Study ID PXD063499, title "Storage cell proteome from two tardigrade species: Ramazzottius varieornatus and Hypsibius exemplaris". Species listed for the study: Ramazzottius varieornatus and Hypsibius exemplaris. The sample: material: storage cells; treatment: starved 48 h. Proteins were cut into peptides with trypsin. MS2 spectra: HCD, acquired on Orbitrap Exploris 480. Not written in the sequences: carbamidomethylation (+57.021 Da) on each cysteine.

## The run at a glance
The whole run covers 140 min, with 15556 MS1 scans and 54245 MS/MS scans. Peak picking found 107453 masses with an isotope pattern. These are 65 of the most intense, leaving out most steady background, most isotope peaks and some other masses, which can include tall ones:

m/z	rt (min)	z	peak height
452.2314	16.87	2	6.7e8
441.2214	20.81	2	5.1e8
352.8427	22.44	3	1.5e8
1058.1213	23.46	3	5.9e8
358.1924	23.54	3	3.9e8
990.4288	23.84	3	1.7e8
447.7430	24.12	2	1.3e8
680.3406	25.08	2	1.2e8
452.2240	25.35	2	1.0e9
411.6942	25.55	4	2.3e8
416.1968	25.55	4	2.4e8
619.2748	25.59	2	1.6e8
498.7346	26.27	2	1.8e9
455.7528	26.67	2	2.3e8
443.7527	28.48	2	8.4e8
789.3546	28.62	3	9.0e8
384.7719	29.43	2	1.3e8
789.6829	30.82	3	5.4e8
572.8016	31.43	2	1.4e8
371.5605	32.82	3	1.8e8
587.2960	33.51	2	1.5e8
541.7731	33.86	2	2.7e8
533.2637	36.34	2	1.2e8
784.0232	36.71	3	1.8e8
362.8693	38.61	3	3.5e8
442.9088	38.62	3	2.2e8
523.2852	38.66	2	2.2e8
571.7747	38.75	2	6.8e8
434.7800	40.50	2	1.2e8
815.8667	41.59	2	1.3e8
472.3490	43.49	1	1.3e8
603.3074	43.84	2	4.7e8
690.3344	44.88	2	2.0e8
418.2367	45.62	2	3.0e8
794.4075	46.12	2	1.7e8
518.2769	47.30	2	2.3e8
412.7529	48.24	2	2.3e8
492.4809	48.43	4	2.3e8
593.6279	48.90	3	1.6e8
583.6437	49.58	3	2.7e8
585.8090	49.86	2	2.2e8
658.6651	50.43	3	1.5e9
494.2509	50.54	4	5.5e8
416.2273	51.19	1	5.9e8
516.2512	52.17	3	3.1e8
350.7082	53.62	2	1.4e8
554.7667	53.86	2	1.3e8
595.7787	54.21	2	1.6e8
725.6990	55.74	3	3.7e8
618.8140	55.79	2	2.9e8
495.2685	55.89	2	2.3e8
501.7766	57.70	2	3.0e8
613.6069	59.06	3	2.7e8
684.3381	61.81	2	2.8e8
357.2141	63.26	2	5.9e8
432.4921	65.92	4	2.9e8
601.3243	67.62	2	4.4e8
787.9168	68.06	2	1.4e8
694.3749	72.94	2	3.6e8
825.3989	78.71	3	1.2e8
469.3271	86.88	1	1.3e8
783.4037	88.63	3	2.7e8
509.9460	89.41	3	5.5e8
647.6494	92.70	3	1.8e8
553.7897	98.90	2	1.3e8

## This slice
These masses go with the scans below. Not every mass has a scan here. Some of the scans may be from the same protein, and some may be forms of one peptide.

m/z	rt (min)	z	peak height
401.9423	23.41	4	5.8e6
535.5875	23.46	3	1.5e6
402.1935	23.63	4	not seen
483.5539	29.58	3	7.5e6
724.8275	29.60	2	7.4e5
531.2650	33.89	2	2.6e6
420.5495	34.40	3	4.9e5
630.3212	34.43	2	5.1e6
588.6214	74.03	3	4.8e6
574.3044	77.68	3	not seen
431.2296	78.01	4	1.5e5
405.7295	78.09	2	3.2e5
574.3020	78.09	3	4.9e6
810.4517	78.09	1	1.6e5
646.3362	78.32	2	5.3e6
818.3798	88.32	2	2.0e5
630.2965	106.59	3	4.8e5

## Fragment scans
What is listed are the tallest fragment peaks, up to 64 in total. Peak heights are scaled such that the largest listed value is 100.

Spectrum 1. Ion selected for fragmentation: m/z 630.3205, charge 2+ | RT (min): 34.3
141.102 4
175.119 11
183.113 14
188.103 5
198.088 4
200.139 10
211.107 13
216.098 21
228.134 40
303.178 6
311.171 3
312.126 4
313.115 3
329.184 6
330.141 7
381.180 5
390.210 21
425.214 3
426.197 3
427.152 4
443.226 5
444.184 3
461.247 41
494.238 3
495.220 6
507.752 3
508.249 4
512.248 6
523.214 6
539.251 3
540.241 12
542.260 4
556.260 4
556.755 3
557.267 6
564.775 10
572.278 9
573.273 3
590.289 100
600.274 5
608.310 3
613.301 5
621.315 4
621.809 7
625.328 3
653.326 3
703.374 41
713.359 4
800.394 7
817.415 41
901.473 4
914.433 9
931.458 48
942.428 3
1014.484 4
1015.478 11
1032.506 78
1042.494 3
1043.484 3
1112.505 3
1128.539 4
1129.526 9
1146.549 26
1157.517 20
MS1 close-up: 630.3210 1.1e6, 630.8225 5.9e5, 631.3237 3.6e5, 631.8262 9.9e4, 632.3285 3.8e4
Proposed sequence: INTNNIEASQR
Est. probability: 99%
Alternatives: -
From: Calponin-homology (CH) domain-containing protein (RvY_07563, A0A1D1VC31)
Fragment assignments: 175.119 -> y1+ | 303.178 -> y2+ | 390.210 -> y3+ | 461.247 -> y4+ | 590.289 -> y5+ | 703.374 -> y6+ | 817.415 -> y7+ | 931.458 -> y8+ | 1032.506 -> y9+ | 1146.549 -> y10+ | 228.134 -> b2+ | 329.184 -> b3+ | 443.226 -> b4+ | 557.267 -> b5+ | 572.278 -> y5-H2O+ | 800.394 -> y7-NH3+ | 914.433 -> y8-NH3+ | 1015.478 -> y9-NH3+ | 507.752 -> y9-H2O++ | 1128.539 -> y10-H2O+ | 1129.526 -> y10-NH3+ | 564.775 -> y10-H2O++ | 211.107 -> b2-NH3+ | 311.171 -> b3-H2O+ | 425.214 -> b4-H2O+ | 426.197 -> b4-NH3+ | 539.251 -> b5-H2O+ | 540.241 -> b5-NH3+ | 653.326 -> b6-NH3+ | 200.139 -> a2+ | 621.315 -> precursor-H2O++ | 621.809 -> precursor-NH3++ | 188.103 -> internal NT-CO | 198.088 -> internal NT-H2O | 216.098 -> internal NT | 330.141 -> internal NTN | 444.184 -> internal NTNN

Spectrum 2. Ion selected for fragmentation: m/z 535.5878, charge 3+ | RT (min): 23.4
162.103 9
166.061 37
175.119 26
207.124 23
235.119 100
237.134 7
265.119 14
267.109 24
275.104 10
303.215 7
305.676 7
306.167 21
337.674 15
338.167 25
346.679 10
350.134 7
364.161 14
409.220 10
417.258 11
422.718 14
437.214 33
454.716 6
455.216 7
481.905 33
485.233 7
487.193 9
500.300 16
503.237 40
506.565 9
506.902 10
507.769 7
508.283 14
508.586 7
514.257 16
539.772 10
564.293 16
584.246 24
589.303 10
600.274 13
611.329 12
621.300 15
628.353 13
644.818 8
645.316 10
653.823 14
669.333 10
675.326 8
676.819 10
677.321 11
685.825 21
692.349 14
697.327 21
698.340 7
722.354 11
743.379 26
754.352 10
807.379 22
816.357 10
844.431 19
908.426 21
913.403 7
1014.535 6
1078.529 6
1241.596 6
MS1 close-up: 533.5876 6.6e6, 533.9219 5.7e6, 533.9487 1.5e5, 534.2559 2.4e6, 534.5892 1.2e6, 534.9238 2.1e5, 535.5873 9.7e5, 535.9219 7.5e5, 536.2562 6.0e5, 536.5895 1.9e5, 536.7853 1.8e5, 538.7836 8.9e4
Proposed sequence: PHEYGLTDQM(+15.99)NKR
Est. probability: 99%
Alternatives: -
From: Calponin-homology (CH) domain-containing protein (RvY_07563, A0A1D1VC31)
Fragment assignments: 175.119 -> y1+ | 303.215 -> y2+ | 417.258 -> y3+ | 564.293 -> y4+ | 692.349 -> y5+ | 346.679 -> y5++ | 807.379 -> y6+ | 908.426 -> y7+ | 454.716 -> y7++ | 1078.529 -> y9+ | 539.772 -> y9++ | 1241.596 -> y10+ | 621.300 -> y10++ | 685.825 -> y11++ | 754.352 -> y12++ | 503.237 -> y12+++ | 235.119 -> b2+ | 364.161 -> b3+ | 584.246 -> b5+ | 697.327 -> b6+ | 913.403 -> b8+ | 628.353 -> y5-CH4SO+ | 675.326 -> y5-NH3+ | 338.167 -> y5-NH3++ | 743.379 -> y6-CH4SO+ | 844.431 -> y7-CH4SO+ | 422.718 -> y7-CH4SO++ | 1014.535 -> y9-CH4SO+ | 507.769 -> y9-CH4SO++ | 589.303 -> y10-CH4SO++ | 653.823 -> y11-CH4SO++ | 676.819 -> y11-H2O++ | 722.354 -> y12-CH4SO++ | 207.124 -> a2+ | 669.333 -> a6+ | 514.257 -> precursor-CH4SO+++ | 267.109 -> internal HE | 350.134 -> internal EYG | 487.193 -> internal HEYG | 455.216 -> y7++ isotope | 677.321 -> y11-H2O++ isotope

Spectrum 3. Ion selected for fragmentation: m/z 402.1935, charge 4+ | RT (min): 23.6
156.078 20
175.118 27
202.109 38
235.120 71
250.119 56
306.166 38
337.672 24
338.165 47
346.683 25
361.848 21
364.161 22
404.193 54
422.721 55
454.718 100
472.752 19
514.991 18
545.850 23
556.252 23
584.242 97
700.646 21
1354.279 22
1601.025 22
Proposed sequence: PHEYGLTDQM(+15.99)NKR at M+1
Est. probability: 99%
Alternatives: -
From: Calponin-homology (CH) domain-containing protein (RvY_07563, A0A1D1VC31)
Fragment assignments: 175.118 -> y1+ | 346.683 -> y5++ | 404.193 -> y6++ | 454.718 -> y7++ | 235.120 -> b2+ | 364.161 -> b3+ | 584.242 -> b5+ | 338.165 -> y5-NH3++ | 556.252 -> a5+

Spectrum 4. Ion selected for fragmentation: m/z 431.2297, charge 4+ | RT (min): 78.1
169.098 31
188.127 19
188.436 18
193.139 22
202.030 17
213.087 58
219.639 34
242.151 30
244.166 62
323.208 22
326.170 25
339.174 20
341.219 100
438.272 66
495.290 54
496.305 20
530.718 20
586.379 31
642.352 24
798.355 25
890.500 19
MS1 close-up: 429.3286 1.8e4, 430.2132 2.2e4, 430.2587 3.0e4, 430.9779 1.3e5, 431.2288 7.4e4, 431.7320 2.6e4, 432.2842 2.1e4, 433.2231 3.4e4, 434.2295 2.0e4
Proposed sequence: LQETNPDLPAFGPPPK at M+1
Est. probability: 90%
Alternatives: -
From: Calponin-homology (CH) domain-containing protein (RvY_07563, A0A1D1VC31)
Fragment assignments: 244.166 -> y2+ | 341.219 -> y3+ | 438.272 -> y4+ | 219.639 -> y4++ | 495.290 -> y5+ | 642.352 -> y6+ | 242.151 -> b2+ | 798.355 -> b7+ | 323.208 -> y3-H2O+ | 169.098 -> internal PA | 213.087 -> internal PD | 326.170 -> internal PDL

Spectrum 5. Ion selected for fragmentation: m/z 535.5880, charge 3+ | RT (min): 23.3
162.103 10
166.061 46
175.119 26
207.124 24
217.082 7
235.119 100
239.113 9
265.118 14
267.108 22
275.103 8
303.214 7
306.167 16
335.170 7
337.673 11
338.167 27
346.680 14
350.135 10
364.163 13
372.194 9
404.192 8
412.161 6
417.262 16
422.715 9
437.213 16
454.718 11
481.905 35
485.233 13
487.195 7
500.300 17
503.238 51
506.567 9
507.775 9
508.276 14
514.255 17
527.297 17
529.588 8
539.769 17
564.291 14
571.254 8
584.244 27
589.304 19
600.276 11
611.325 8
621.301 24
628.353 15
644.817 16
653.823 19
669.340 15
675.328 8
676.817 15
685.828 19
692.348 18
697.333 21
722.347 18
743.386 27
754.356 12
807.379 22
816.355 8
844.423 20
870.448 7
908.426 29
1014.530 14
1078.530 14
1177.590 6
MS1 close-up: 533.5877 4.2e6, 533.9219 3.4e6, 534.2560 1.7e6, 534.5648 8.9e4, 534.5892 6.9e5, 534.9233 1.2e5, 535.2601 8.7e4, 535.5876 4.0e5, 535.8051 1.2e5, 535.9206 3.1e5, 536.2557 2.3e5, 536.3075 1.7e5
Same precursor as scan 2 and at about the same time. The peaks in common include scan 2's y7+, y7++, y9+, y9++, y10++, y11++, y12++ and y12+++.
Proposed sequence: PHEYGLTDQM(+15.99)NKR
Est. probability: 99%
Alternatives: -
From: Calponin-homology (CH) domain-containing protein (RvY_07563, A0A1D1VC31)
Fragment assignments: 175.119 -> y1+ | 303.214 -> y2+ | 417.262 -> y3+ | 564.291 -> y4+ | 692.348 -> y5+ | 346.680 -> y5++ | 807.379 -> y6+ | 404.192 -> y6++ | 908.426 -> y7+ | 454.718 -> y7++ | 1078.530 -> y9+ | 539.769 -> y9++ | 621.301 -> y10++ | 685.828 -> y11++ | 754.356 -> y12++ | 503.238 -> y12+++ | 235.119 -> b2+ | 364.163 -> b3+ | 584.244 -> b5+ | 697.333 -> b6+ | 628.353 -> y5-CH4SO+ | 675.328 -> y5-NH3+ | 338.167 -> y5-NH3++ | 372.194 -> y6-CH4SO++ | 844.423 -> y7-CH4SO+ | 422.715 -> y7-CH4SO++ | 1014.530 -> y9-CH4SO+ | 1177.590 -> y10-CH4SO+ | 589.304 -> y10-CH4SO++ | 653.823 -> y11-CH4SO++ | 676.817 -> y11-H2O++ | 207.124 -> a2+ | 669.340 -> a6+ | 514.255 -> precursor-CH4SO+++ | 529.588 -> precursor-H2O+++ | 217.082 -> internal TD | 239.113 -> internal HE-CO | 267.108 -> internal HE | 350.135 -> internal EYG | 487.195 -> internal HEYG

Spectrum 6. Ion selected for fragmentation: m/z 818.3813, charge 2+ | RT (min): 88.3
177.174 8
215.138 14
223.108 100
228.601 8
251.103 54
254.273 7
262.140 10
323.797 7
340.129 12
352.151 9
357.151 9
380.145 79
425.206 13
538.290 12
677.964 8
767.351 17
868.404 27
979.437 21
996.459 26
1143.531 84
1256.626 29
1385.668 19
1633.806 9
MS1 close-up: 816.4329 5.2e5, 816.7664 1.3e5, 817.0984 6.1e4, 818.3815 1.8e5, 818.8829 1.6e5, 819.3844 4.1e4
Proposed sequence: SYEIFQTNDLYDK
Est. probability: 99%
Alternatives: -
From: Calponin-homology (CH) domain-containing protein (RvY_07563, A0A1D1VC31)
Fragment assignments: 262.140 -> y2+ | 425.206 -> y3+ | 538.290 -> y4+ | 767.351 -> y6+ | 868.404 -> y7+ | 996.459 -> y8+ | 1143.531 -> y9+ | 1256.626 -> y10+ | 1385.668 -> y11+ | 251.103 -> b2+ | 380.145 -> b3+ | 979.437 -> y8-NH3+ | 223.108 -> a2+ | 352.151 -> a3+

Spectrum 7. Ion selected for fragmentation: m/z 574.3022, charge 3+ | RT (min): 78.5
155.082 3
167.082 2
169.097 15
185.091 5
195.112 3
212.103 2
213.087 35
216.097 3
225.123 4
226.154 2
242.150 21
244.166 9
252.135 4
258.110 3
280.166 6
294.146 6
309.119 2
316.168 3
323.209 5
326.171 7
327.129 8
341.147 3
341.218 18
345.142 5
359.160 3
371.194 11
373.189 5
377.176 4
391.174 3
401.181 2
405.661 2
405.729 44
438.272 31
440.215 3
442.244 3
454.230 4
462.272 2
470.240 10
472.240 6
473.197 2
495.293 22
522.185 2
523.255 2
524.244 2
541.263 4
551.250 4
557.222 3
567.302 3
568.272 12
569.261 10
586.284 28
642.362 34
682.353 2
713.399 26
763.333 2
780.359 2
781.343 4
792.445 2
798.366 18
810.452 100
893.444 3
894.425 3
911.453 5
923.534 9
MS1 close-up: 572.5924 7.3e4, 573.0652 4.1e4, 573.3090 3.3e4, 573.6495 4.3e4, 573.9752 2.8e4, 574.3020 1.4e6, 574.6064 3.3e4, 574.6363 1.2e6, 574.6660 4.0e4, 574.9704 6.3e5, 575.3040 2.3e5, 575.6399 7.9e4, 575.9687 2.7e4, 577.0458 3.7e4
Proposed sequence: LQETNPDLPAFGPPPK
Est. probability: 99%
Alternatives: -
From: Calponin-homology (CH) domain-containing protein (RvY_07563, A0A1D1VC31)
Fragment assignments: 244.166 -> y2+ | 341.218 -> y3+ | 438.272 -> y4+ | 495.293 -> y5+ | 642.362 -> y6+ | 713.399 -> y7+ | 810.452 -> y8+ | 405.729 -> y8++ | 923.534 -> y9+ | 462.272 -> y9++ | 242.150 -> b2+ | 371.194 -> b3+ | 472.240 -> b4+ | 586.284 -> b5+ | 798.366 -> b7+ | 911.453 -> b8+ | 226.154 -> y2-H2O+ | 323.209 -> y3-H2O+ | 225.123 -> b2-NH3+ | 454.230 -> b4-H2O+ | 568.272 -> b5-H2O+ | 569.261 -> b5-NH3+ | 780.359 -> b7-H2O+ | 781.343 -> b7-NH3+ | 893.444 -> b8-H2O+ | 894.425 -> b8-NH3+ | 155.082 -> internal GP | 169.097 -> internal PA | 185.091 -> internal PD-CO | 195.112 -> internal PP | 212.103 -> internal NP | 213.087 -> internal PD | 216.097 -> internal TN | 252.135 -> internal GPP | 258.110 -> internal QE | 316.168 -> internal PAF | 326.171 -> internal PDL | 327.129 -> internal NPD | 341.147 -> internal QET-H2O | 345.142 -> internal ETN | 359.160 -> internal QET | 373.189 -> internal PAFG | 440.215 -> internal NPDL | 470.240 -> internal PAFGP | 473.197 -> internal QETN

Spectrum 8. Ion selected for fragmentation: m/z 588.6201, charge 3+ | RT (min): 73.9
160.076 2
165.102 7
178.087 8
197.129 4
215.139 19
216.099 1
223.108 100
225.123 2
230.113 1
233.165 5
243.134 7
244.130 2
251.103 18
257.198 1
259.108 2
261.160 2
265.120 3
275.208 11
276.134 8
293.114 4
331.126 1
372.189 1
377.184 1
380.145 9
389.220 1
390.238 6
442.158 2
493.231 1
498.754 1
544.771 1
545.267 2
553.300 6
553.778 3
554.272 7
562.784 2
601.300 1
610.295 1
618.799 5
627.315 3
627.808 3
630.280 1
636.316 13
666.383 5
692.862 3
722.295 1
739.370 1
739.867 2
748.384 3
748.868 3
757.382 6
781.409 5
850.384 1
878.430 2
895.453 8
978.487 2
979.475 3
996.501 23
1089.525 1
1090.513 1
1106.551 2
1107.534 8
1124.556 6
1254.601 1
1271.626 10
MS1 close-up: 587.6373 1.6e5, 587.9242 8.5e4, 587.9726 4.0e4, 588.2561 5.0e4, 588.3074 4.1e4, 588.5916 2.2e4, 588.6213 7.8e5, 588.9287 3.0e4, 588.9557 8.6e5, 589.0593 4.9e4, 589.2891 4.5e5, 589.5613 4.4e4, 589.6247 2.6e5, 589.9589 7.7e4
Compared with scan 6, this peptide measures about 128.09 Da heavier. The peaks in common include that scan's b2+ and b3+. Shifted by that mass: that scan's y2+ to 390.238 (y3+ here), y3+ to 553.300 (y4+ here), y4+ to 666.383 (y5+ here), y6+ to 895.453 (y7+ here), y7+ to 996.501 (y8+ here).
Proposed sequence: SYEIFQTNDLYDKK
Est. probability: 99%
Alternatives: -
From: Calponin-homology (CH) domain-containing protein (RvY_07563, A0A1D1VC31)
Fragment assignments: 275.208 -> y2+ | 390.238 -> y3+ | 553.300 -> y4+ | 666.383 -> y5+ | 781.409 -> y6+ | 895.453 -> y7+ | 996.501 -> y8+ | 498.754 -> y8++ | 1124.556 -> y9+ | 562.784 -> y9++ | 1271.626 -> y10+ | 636.316 -> y10++ | 692.862 -> y11++ | 757.382 -> y12++ | 251.103 -> b2+ | 380.145 -> b3+ | 493.231 -> b4+ | 257.198 -> y2-H2O+ | 878.430 -> y7-NH3+ | 978.487 -> y8-H2O+ | 979.475 -> y8-NH3+ | 1106.551 -> y9-H2O+ | 1107.534 -> y9-NH3+ | 553.778 -> y9-H2O++ | 554.272 -> y9-NH3++ | 1254.601 -> y10-NH3+ | 627.315 -> y10-H2O++ | 627.808 -> y10-NH3++ | 748.868 -> y12-NH3++ | 223.108 -> a2+ | 215.139 -> internal EI-CO | 216.099 -> internal TN | 225.123 -> internal EI-H2O | 230.113 -> internal QT | 233.165 -> internal IF-CO | 243.134 -> internal EI | 244.130 -> internal DK | 261.160 -> internal IF | 265.120 -> internal YE-CO | 276.134 -> internal FQ | 293.114 -> internal YE | 331.126 -> internal TND | 377.184 -> internal FQT | 389.220 -> internal IFQ

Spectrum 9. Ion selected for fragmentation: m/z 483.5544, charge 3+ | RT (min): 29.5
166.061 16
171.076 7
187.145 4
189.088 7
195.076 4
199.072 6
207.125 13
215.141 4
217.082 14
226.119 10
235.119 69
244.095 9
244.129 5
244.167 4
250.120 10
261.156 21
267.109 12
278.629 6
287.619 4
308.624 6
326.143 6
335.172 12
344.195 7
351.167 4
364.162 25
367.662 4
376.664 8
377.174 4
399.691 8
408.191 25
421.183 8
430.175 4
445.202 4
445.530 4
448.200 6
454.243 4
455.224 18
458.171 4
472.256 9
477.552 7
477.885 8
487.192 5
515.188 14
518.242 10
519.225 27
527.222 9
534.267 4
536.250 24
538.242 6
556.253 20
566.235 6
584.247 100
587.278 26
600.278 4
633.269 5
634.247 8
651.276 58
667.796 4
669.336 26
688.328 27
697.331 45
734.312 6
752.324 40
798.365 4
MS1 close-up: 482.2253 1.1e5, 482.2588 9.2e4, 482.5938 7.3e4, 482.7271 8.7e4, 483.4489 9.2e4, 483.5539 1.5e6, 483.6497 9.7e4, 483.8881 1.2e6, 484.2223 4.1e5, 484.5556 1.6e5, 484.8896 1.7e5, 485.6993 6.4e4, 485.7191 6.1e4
Compared with scan 2, the neutral mass is about 156.10 Da lighter. Recurring here: scan 2's b2+, b3+, b5+ and b6+. Shifted by that mass: that scan's y3+ to 261.156 (y2+ here), y4+ to 408.191 (y3+ here), y5+ to 536.250 (y4+ here), y6+ to 651.276 (y5+ here), y7+ to 752.324 (y6+ here).
Proposed sequence: PHEYGLTDQM(+15.99)NK
Est. probability: 99%
Alternatives: -
From: Calponin-homology (CH) domain-containing protein (RvY_07563, A0A1D1VC31)
Fragment assignments: 261.156 -> y2+ | 408.191 -> y3+ | 536.250 -> y4+ | 651.276 -> y5+ | 326.143 -> y5++ | 752.324 -> y6+ | 376.664 -> y6++ | 235.119 -> b2+ | 364.162 -> b3+ | 527.222 -> b4+ | 584.247 -> b5+ | 697.331 -> b6+ | 399.691 -> b7++ | 244.129 -> y2-NH3+ | 344.195 -> y3-CH4SO+ | 518.242 -> y4-H2O+ | 519.225 -> y4-NH3+ | 587.278 -> y5-CH4SO+ | 633.269 -> y5-H2O+ | 634.247 -> y5-NH3+ | 688.328 -> y6-CH4SO+ | 734.312 -> y6-H2O+ | 367.662 -> y6-H2O++ | 566.235 -> b5-H2O+ | 448.200 -> b8-H2O++ | 207.125 -> a2+ | 556.253 -> a5+ | 669.336 -> a6+ | 477.552 -> precursor-H2O+++ | 187.145 -> internal LT-CO | 189.088 -> internal TD-CO | 199.072 -> internal TD-H2O | 215.141 -> internal LT | 217.082 -> internal TD | 244.095 -> internal DQ | 267.109 -> internal HE | 430.175 -> internal HEY | 487.192 -> internal HEYG | 477.885 -> precursor-H2O+++ isotope

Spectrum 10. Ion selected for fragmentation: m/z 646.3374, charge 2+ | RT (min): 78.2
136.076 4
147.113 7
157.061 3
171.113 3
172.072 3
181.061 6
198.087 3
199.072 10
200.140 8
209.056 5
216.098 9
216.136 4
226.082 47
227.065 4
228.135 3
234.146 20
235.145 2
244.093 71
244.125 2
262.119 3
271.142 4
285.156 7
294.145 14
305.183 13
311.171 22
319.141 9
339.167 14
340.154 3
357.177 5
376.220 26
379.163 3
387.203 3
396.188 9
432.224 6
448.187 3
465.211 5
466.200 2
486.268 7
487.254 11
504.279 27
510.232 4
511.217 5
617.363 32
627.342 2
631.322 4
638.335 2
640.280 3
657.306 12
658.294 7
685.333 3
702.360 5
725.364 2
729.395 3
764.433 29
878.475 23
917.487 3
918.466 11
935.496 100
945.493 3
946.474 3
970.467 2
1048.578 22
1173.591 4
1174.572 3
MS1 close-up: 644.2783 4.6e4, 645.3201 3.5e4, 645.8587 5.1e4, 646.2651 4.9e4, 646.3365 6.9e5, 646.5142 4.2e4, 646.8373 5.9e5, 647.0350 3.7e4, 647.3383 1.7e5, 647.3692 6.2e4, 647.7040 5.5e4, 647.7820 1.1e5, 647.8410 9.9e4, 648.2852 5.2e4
Proposed sequence: ENIGNFIQAASK
Est. probability: 99%
Alternatives: -
From: Calponin-homology (CH) domain-containing protein (RvY_07563, A0A1D1VC31)
Fragment assignments: 147.113 -> y1+ | 234.146 -> y2+ | 305.183 -> y3+ | 376.220 -> y4+ | 504.279 -> y5+ | 617.363 -> y6+ | 764.433 -> y7+ | 878.475 -> y8+ | 935.496 -> y9+ | 1048.578 -> y10+ | 244.093 -> b2+ | 357.177 -> b3+ | 216.136 -> y2-H2O+ | 486.268 -> y5-H2O+ | 487.254 -> y5-NH3+ | 917.487 -> y9-H2O+ | 918.466 -> y9-NH3+ | 226.082 -> b2-H2O+ | 227.065 -> b2-NH3+ | 339.167 -> b3-H2O+ | 340.154 -> b3-NH3+ | 396.188 -> b4-H2O+ | 510.232 -> b5-H2O+ | 511.217 -> b5-NH3+ | 657.306 -> b6-H2O+ | 970.467 -> b9-NH3+ | 216.098 -> a2+ | 171.113 -> internal IG | 172.072 -> internal GN | 200.140 -> internal NI-CO | 228.135 -> internal NI | 262.119 -> internal NF | 271.142 -> internal QAA | 285.156 -> internal NIG | 319.141 -> internal GNF | 432.224 -> internal IGNF

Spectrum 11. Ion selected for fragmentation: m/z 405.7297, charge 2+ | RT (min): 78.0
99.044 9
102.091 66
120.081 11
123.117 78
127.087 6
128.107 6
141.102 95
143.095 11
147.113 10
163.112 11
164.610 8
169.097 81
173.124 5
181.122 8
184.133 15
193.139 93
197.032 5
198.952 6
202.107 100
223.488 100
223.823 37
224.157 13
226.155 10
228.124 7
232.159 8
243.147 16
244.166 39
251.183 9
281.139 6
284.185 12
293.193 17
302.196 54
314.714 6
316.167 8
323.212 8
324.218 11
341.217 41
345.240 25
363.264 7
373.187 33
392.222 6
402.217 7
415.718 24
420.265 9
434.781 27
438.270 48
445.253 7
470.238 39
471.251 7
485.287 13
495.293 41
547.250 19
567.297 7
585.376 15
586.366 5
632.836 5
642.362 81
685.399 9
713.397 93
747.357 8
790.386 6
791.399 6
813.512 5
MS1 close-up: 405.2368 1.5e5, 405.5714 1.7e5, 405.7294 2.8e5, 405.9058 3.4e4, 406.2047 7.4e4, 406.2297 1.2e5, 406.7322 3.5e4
Compared with scan 7, the neutral mass is about 910.44 Da lighter. The two peak together, so the shorter may have broken off the longer in the ion source. Shared peaks include that scan's y2+, y3+, y4+, y5+, y6+ and y7+.
Proposed sequence: PAFGPPPK
Est. probability: 99%
Alternatives: -
From: Calponin-homology (CH) domain-containing protein (RvY_07563, A0A1D1VC31)
Fragment assignments: 147.113 -> y1+ | 244.166 -> y2+ | 341.217 -> y3+ | 438.270 -> y4+ | 495.293 -> y5+ | 642.362 -> y6+ | 713.397 -> y7+ | 169.097 -> b2+ | 316.167 -> b3+ | 373.187 -> b4+ | 470.238 -> b5+ | 567.297 -> b6+ | 226.155 -> y2-H2O+ | 141.102 -> a2+ | 120.081 -> imm(F)

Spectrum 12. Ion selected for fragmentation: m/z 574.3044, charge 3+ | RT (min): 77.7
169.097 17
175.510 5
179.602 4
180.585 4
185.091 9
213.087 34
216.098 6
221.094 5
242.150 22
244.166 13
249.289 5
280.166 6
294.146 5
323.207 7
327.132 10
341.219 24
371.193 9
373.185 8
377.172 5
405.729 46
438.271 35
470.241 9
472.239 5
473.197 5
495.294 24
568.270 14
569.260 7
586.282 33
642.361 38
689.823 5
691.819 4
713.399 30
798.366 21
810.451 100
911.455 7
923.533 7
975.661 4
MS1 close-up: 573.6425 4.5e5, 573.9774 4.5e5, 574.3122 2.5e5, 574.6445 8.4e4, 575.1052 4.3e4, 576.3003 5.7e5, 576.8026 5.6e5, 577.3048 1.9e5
The same precursor as scan 7. Shared peaks include that scan's y3+, y4+, y5+, y6+, y7+, y8+, y8++ and y9+.
Proposed sequence: LQETNPDLPAFGPPPK
Est. probability: 99%
Alternatives: -
From: Calponin-homology (CH) domain-containing protein (RvY_07563, A0A1D1VC31)
Fragment assignments: 244.166 -> y2+ | 341.219 -> y3+ | 438.271 -> y4+ | 495.294 -> y5+ | 642.361 -> y6+ | 713.399 -> y7+ | 810.451 -> y8+ | 405.729 -> y8++ | 923.533 -> y9+ | 242.150 -> b2+ | 371.193 -> b3+ | 472.239 -> b4+ | 586.282 -> b5+ | 798.366 -> b7+ | 911.455 -> b8+ | 323.207 -> y3-H2O+ | 568.270 -> b5-H2O+ | 569.260 -> b5-NH3+ | 169.097 -> internal PA | 185.091 -> internal PD-CO | 213.087 -> internal PD | 216.098 -> internal TN | 327.132 -> internal NPD | 373.185 -> internal PAFG | 470.241 -> internal PAFGP | 473.197 -> internal QETN

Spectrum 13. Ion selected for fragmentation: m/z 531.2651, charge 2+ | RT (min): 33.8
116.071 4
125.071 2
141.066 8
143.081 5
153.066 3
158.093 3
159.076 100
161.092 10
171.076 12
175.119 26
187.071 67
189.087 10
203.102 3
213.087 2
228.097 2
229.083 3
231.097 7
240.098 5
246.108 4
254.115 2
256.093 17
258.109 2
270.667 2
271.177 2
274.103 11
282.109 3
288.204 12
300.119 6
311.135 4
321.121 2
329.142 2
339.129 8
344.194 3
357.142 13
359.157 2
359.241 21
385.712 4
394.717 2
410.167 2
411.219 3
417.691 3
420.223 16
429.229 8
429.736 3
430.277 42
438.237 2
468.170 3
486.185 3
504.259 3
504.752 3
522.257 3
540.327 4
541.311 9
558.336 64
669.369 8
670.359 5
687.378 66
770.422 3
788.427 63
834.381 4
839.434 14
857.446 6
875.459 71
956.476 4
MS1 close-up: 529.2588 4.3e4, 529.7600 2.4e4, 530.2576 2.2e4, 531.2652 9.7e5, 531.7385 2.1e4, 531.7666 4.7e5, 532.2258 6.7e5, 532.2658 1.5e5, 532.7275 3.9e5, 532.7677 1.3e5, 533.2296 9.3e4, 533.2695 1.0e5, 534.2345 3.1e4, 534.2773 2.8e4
Proposed sequence: DASTEQAALR
Est. probability: 99%
Alternatives: -
From: Calponin-homology (CH) domain-containing protein (RvY_07563, A0A1D1VC31)
Fragment assignments: 175.119 -> y1+ | 288.204 -> y2+ | 359.241 -> y3+ | 430.277 -> y4+ | 558.336 -> y5+ | 687.378 -> y6+ | 344.194 -> y6++ | 788.427 -> y7+ | 394.717 -> y7++ | 875.459 -> y8+ | 438.237 -> y8++ | 187.071 -> b2+ | 274.103 -> b3+ | 158.093 -> y1-NH3+ | 271.177 -> y2-NH3+ | 541.311 -> y5-NH3+ | 669.369 -> y6-H2O+ | 670.359 -> y6-NH3+ | 770.422 -> y7-H2O+ | 385.712 -> y7-H2O++ | 857.446 -> y8-H2O+ | 429.229 -> y8-H2O++ | 256.093 -> b3-H2O+ | 357.142 -> b4-H2O+ | 486.185 -> b5-H2O+ | 159.076 -> a2+ | 246.108 -> a3+ | 522.257 -> precursor-H2O++ | 143.081 -> internal AA | 161.092 -> internal ST-CO | 171.076 -> internal ST-H2O | 189.087 -> internal ST | 203.102 -> internal TE-CO | 213.087 -> internal TE-H2O | 231.097 -> internal TE | 240.098 -> internal EQ-H2O | 258.109 -> internal EQ | 359.157 -> internal TEQ

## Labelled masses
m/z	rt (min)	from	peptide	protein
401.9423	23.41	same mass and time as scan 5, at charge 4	PHEYGLTDQM(+15.99)NKR	Calponin-homology (CH) domain-containing protein (A0A1D1VC31)
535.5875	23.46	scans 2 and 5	PHEYGLTDQM(+15.99)NKR	Calponin-homology (CH) domain-containing protein (A0A1D1VC31)
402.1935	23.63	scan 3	PHEYGLTDQM(+15.99)NKR at M+1	Calponin-homology (CH) domain-containing protein (A0A1D1VC31)
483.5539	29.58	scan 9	PHEYGLTDQM(+15.99)NK	Calponin-homology (CH) domain-containing protein (A0A1D1VC31)
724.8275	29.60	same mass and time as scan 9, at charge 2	PHEYGLTDQM(+15.99)NK	Calponin-homology (CH) domain-containing protein (A0A1D1VC31)
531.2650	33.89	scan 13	DASTEQAALR	Calponin-homology (CH) domain-containing protein (A0A1D1VC31)
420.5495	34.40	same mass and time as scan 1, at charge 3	INTNNIEASQR	Calponin-homology (CH) domain-containing protein (A0A1D1VC31)
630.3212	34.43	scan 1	INTNNIEASQR	Calponin-homology (CH) domain-containing protein (A0A1D1VC31)
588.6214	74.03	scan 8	SYEIFQTNDLYDKK	Calponin-homology (CH) domain-containing protein (A0A1D1VC31)
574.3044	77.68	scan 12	LQETNPDLPAFGPPPK	Calponin-homology (CH) domain-containing protein (A0A1D1VC31)
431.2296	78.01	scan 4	LQETNPDLPAFGPPPK at M+1	Calponin-homology (CH) domain-containing protein (A0A1D1VC31)
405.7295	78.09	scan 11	PAFGPPPK	Calponin-homology (CH) domain-containing protein (A0A1D1VC31)
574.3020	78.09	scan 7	LQETNPDLPAFGPPPK	Calponin-homology (CH) domain-containing protein (A0A1D1VC31)
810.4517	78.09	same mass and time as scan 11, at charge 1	PAFGPPPK	Calponin-homology (CH) domain-containing protein (A0A1D1VC31)
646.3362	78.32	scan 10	ENIGNFIQAASK	Calponin-homology (CH) domain-containing protein (A0A1D1VC31)
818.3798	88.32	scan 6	SYEIFQTNDLYDK	Calponin-homology (CH) domain-containing protein (A0A1D1VC31)
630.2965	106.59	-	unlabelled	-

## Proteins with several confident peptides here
- Scans 1, 2, 3, 4, 5, 6, 7, 8, 9, 10, 11, 12 and 13: 9 peptides of Calponin-homology (CH) domain-containing protein (RvY_07563, A0A1D1VC31). These scans cover residues 2-14, 20-29, 71-93, 98-111 and 127-142 of its 148 residues.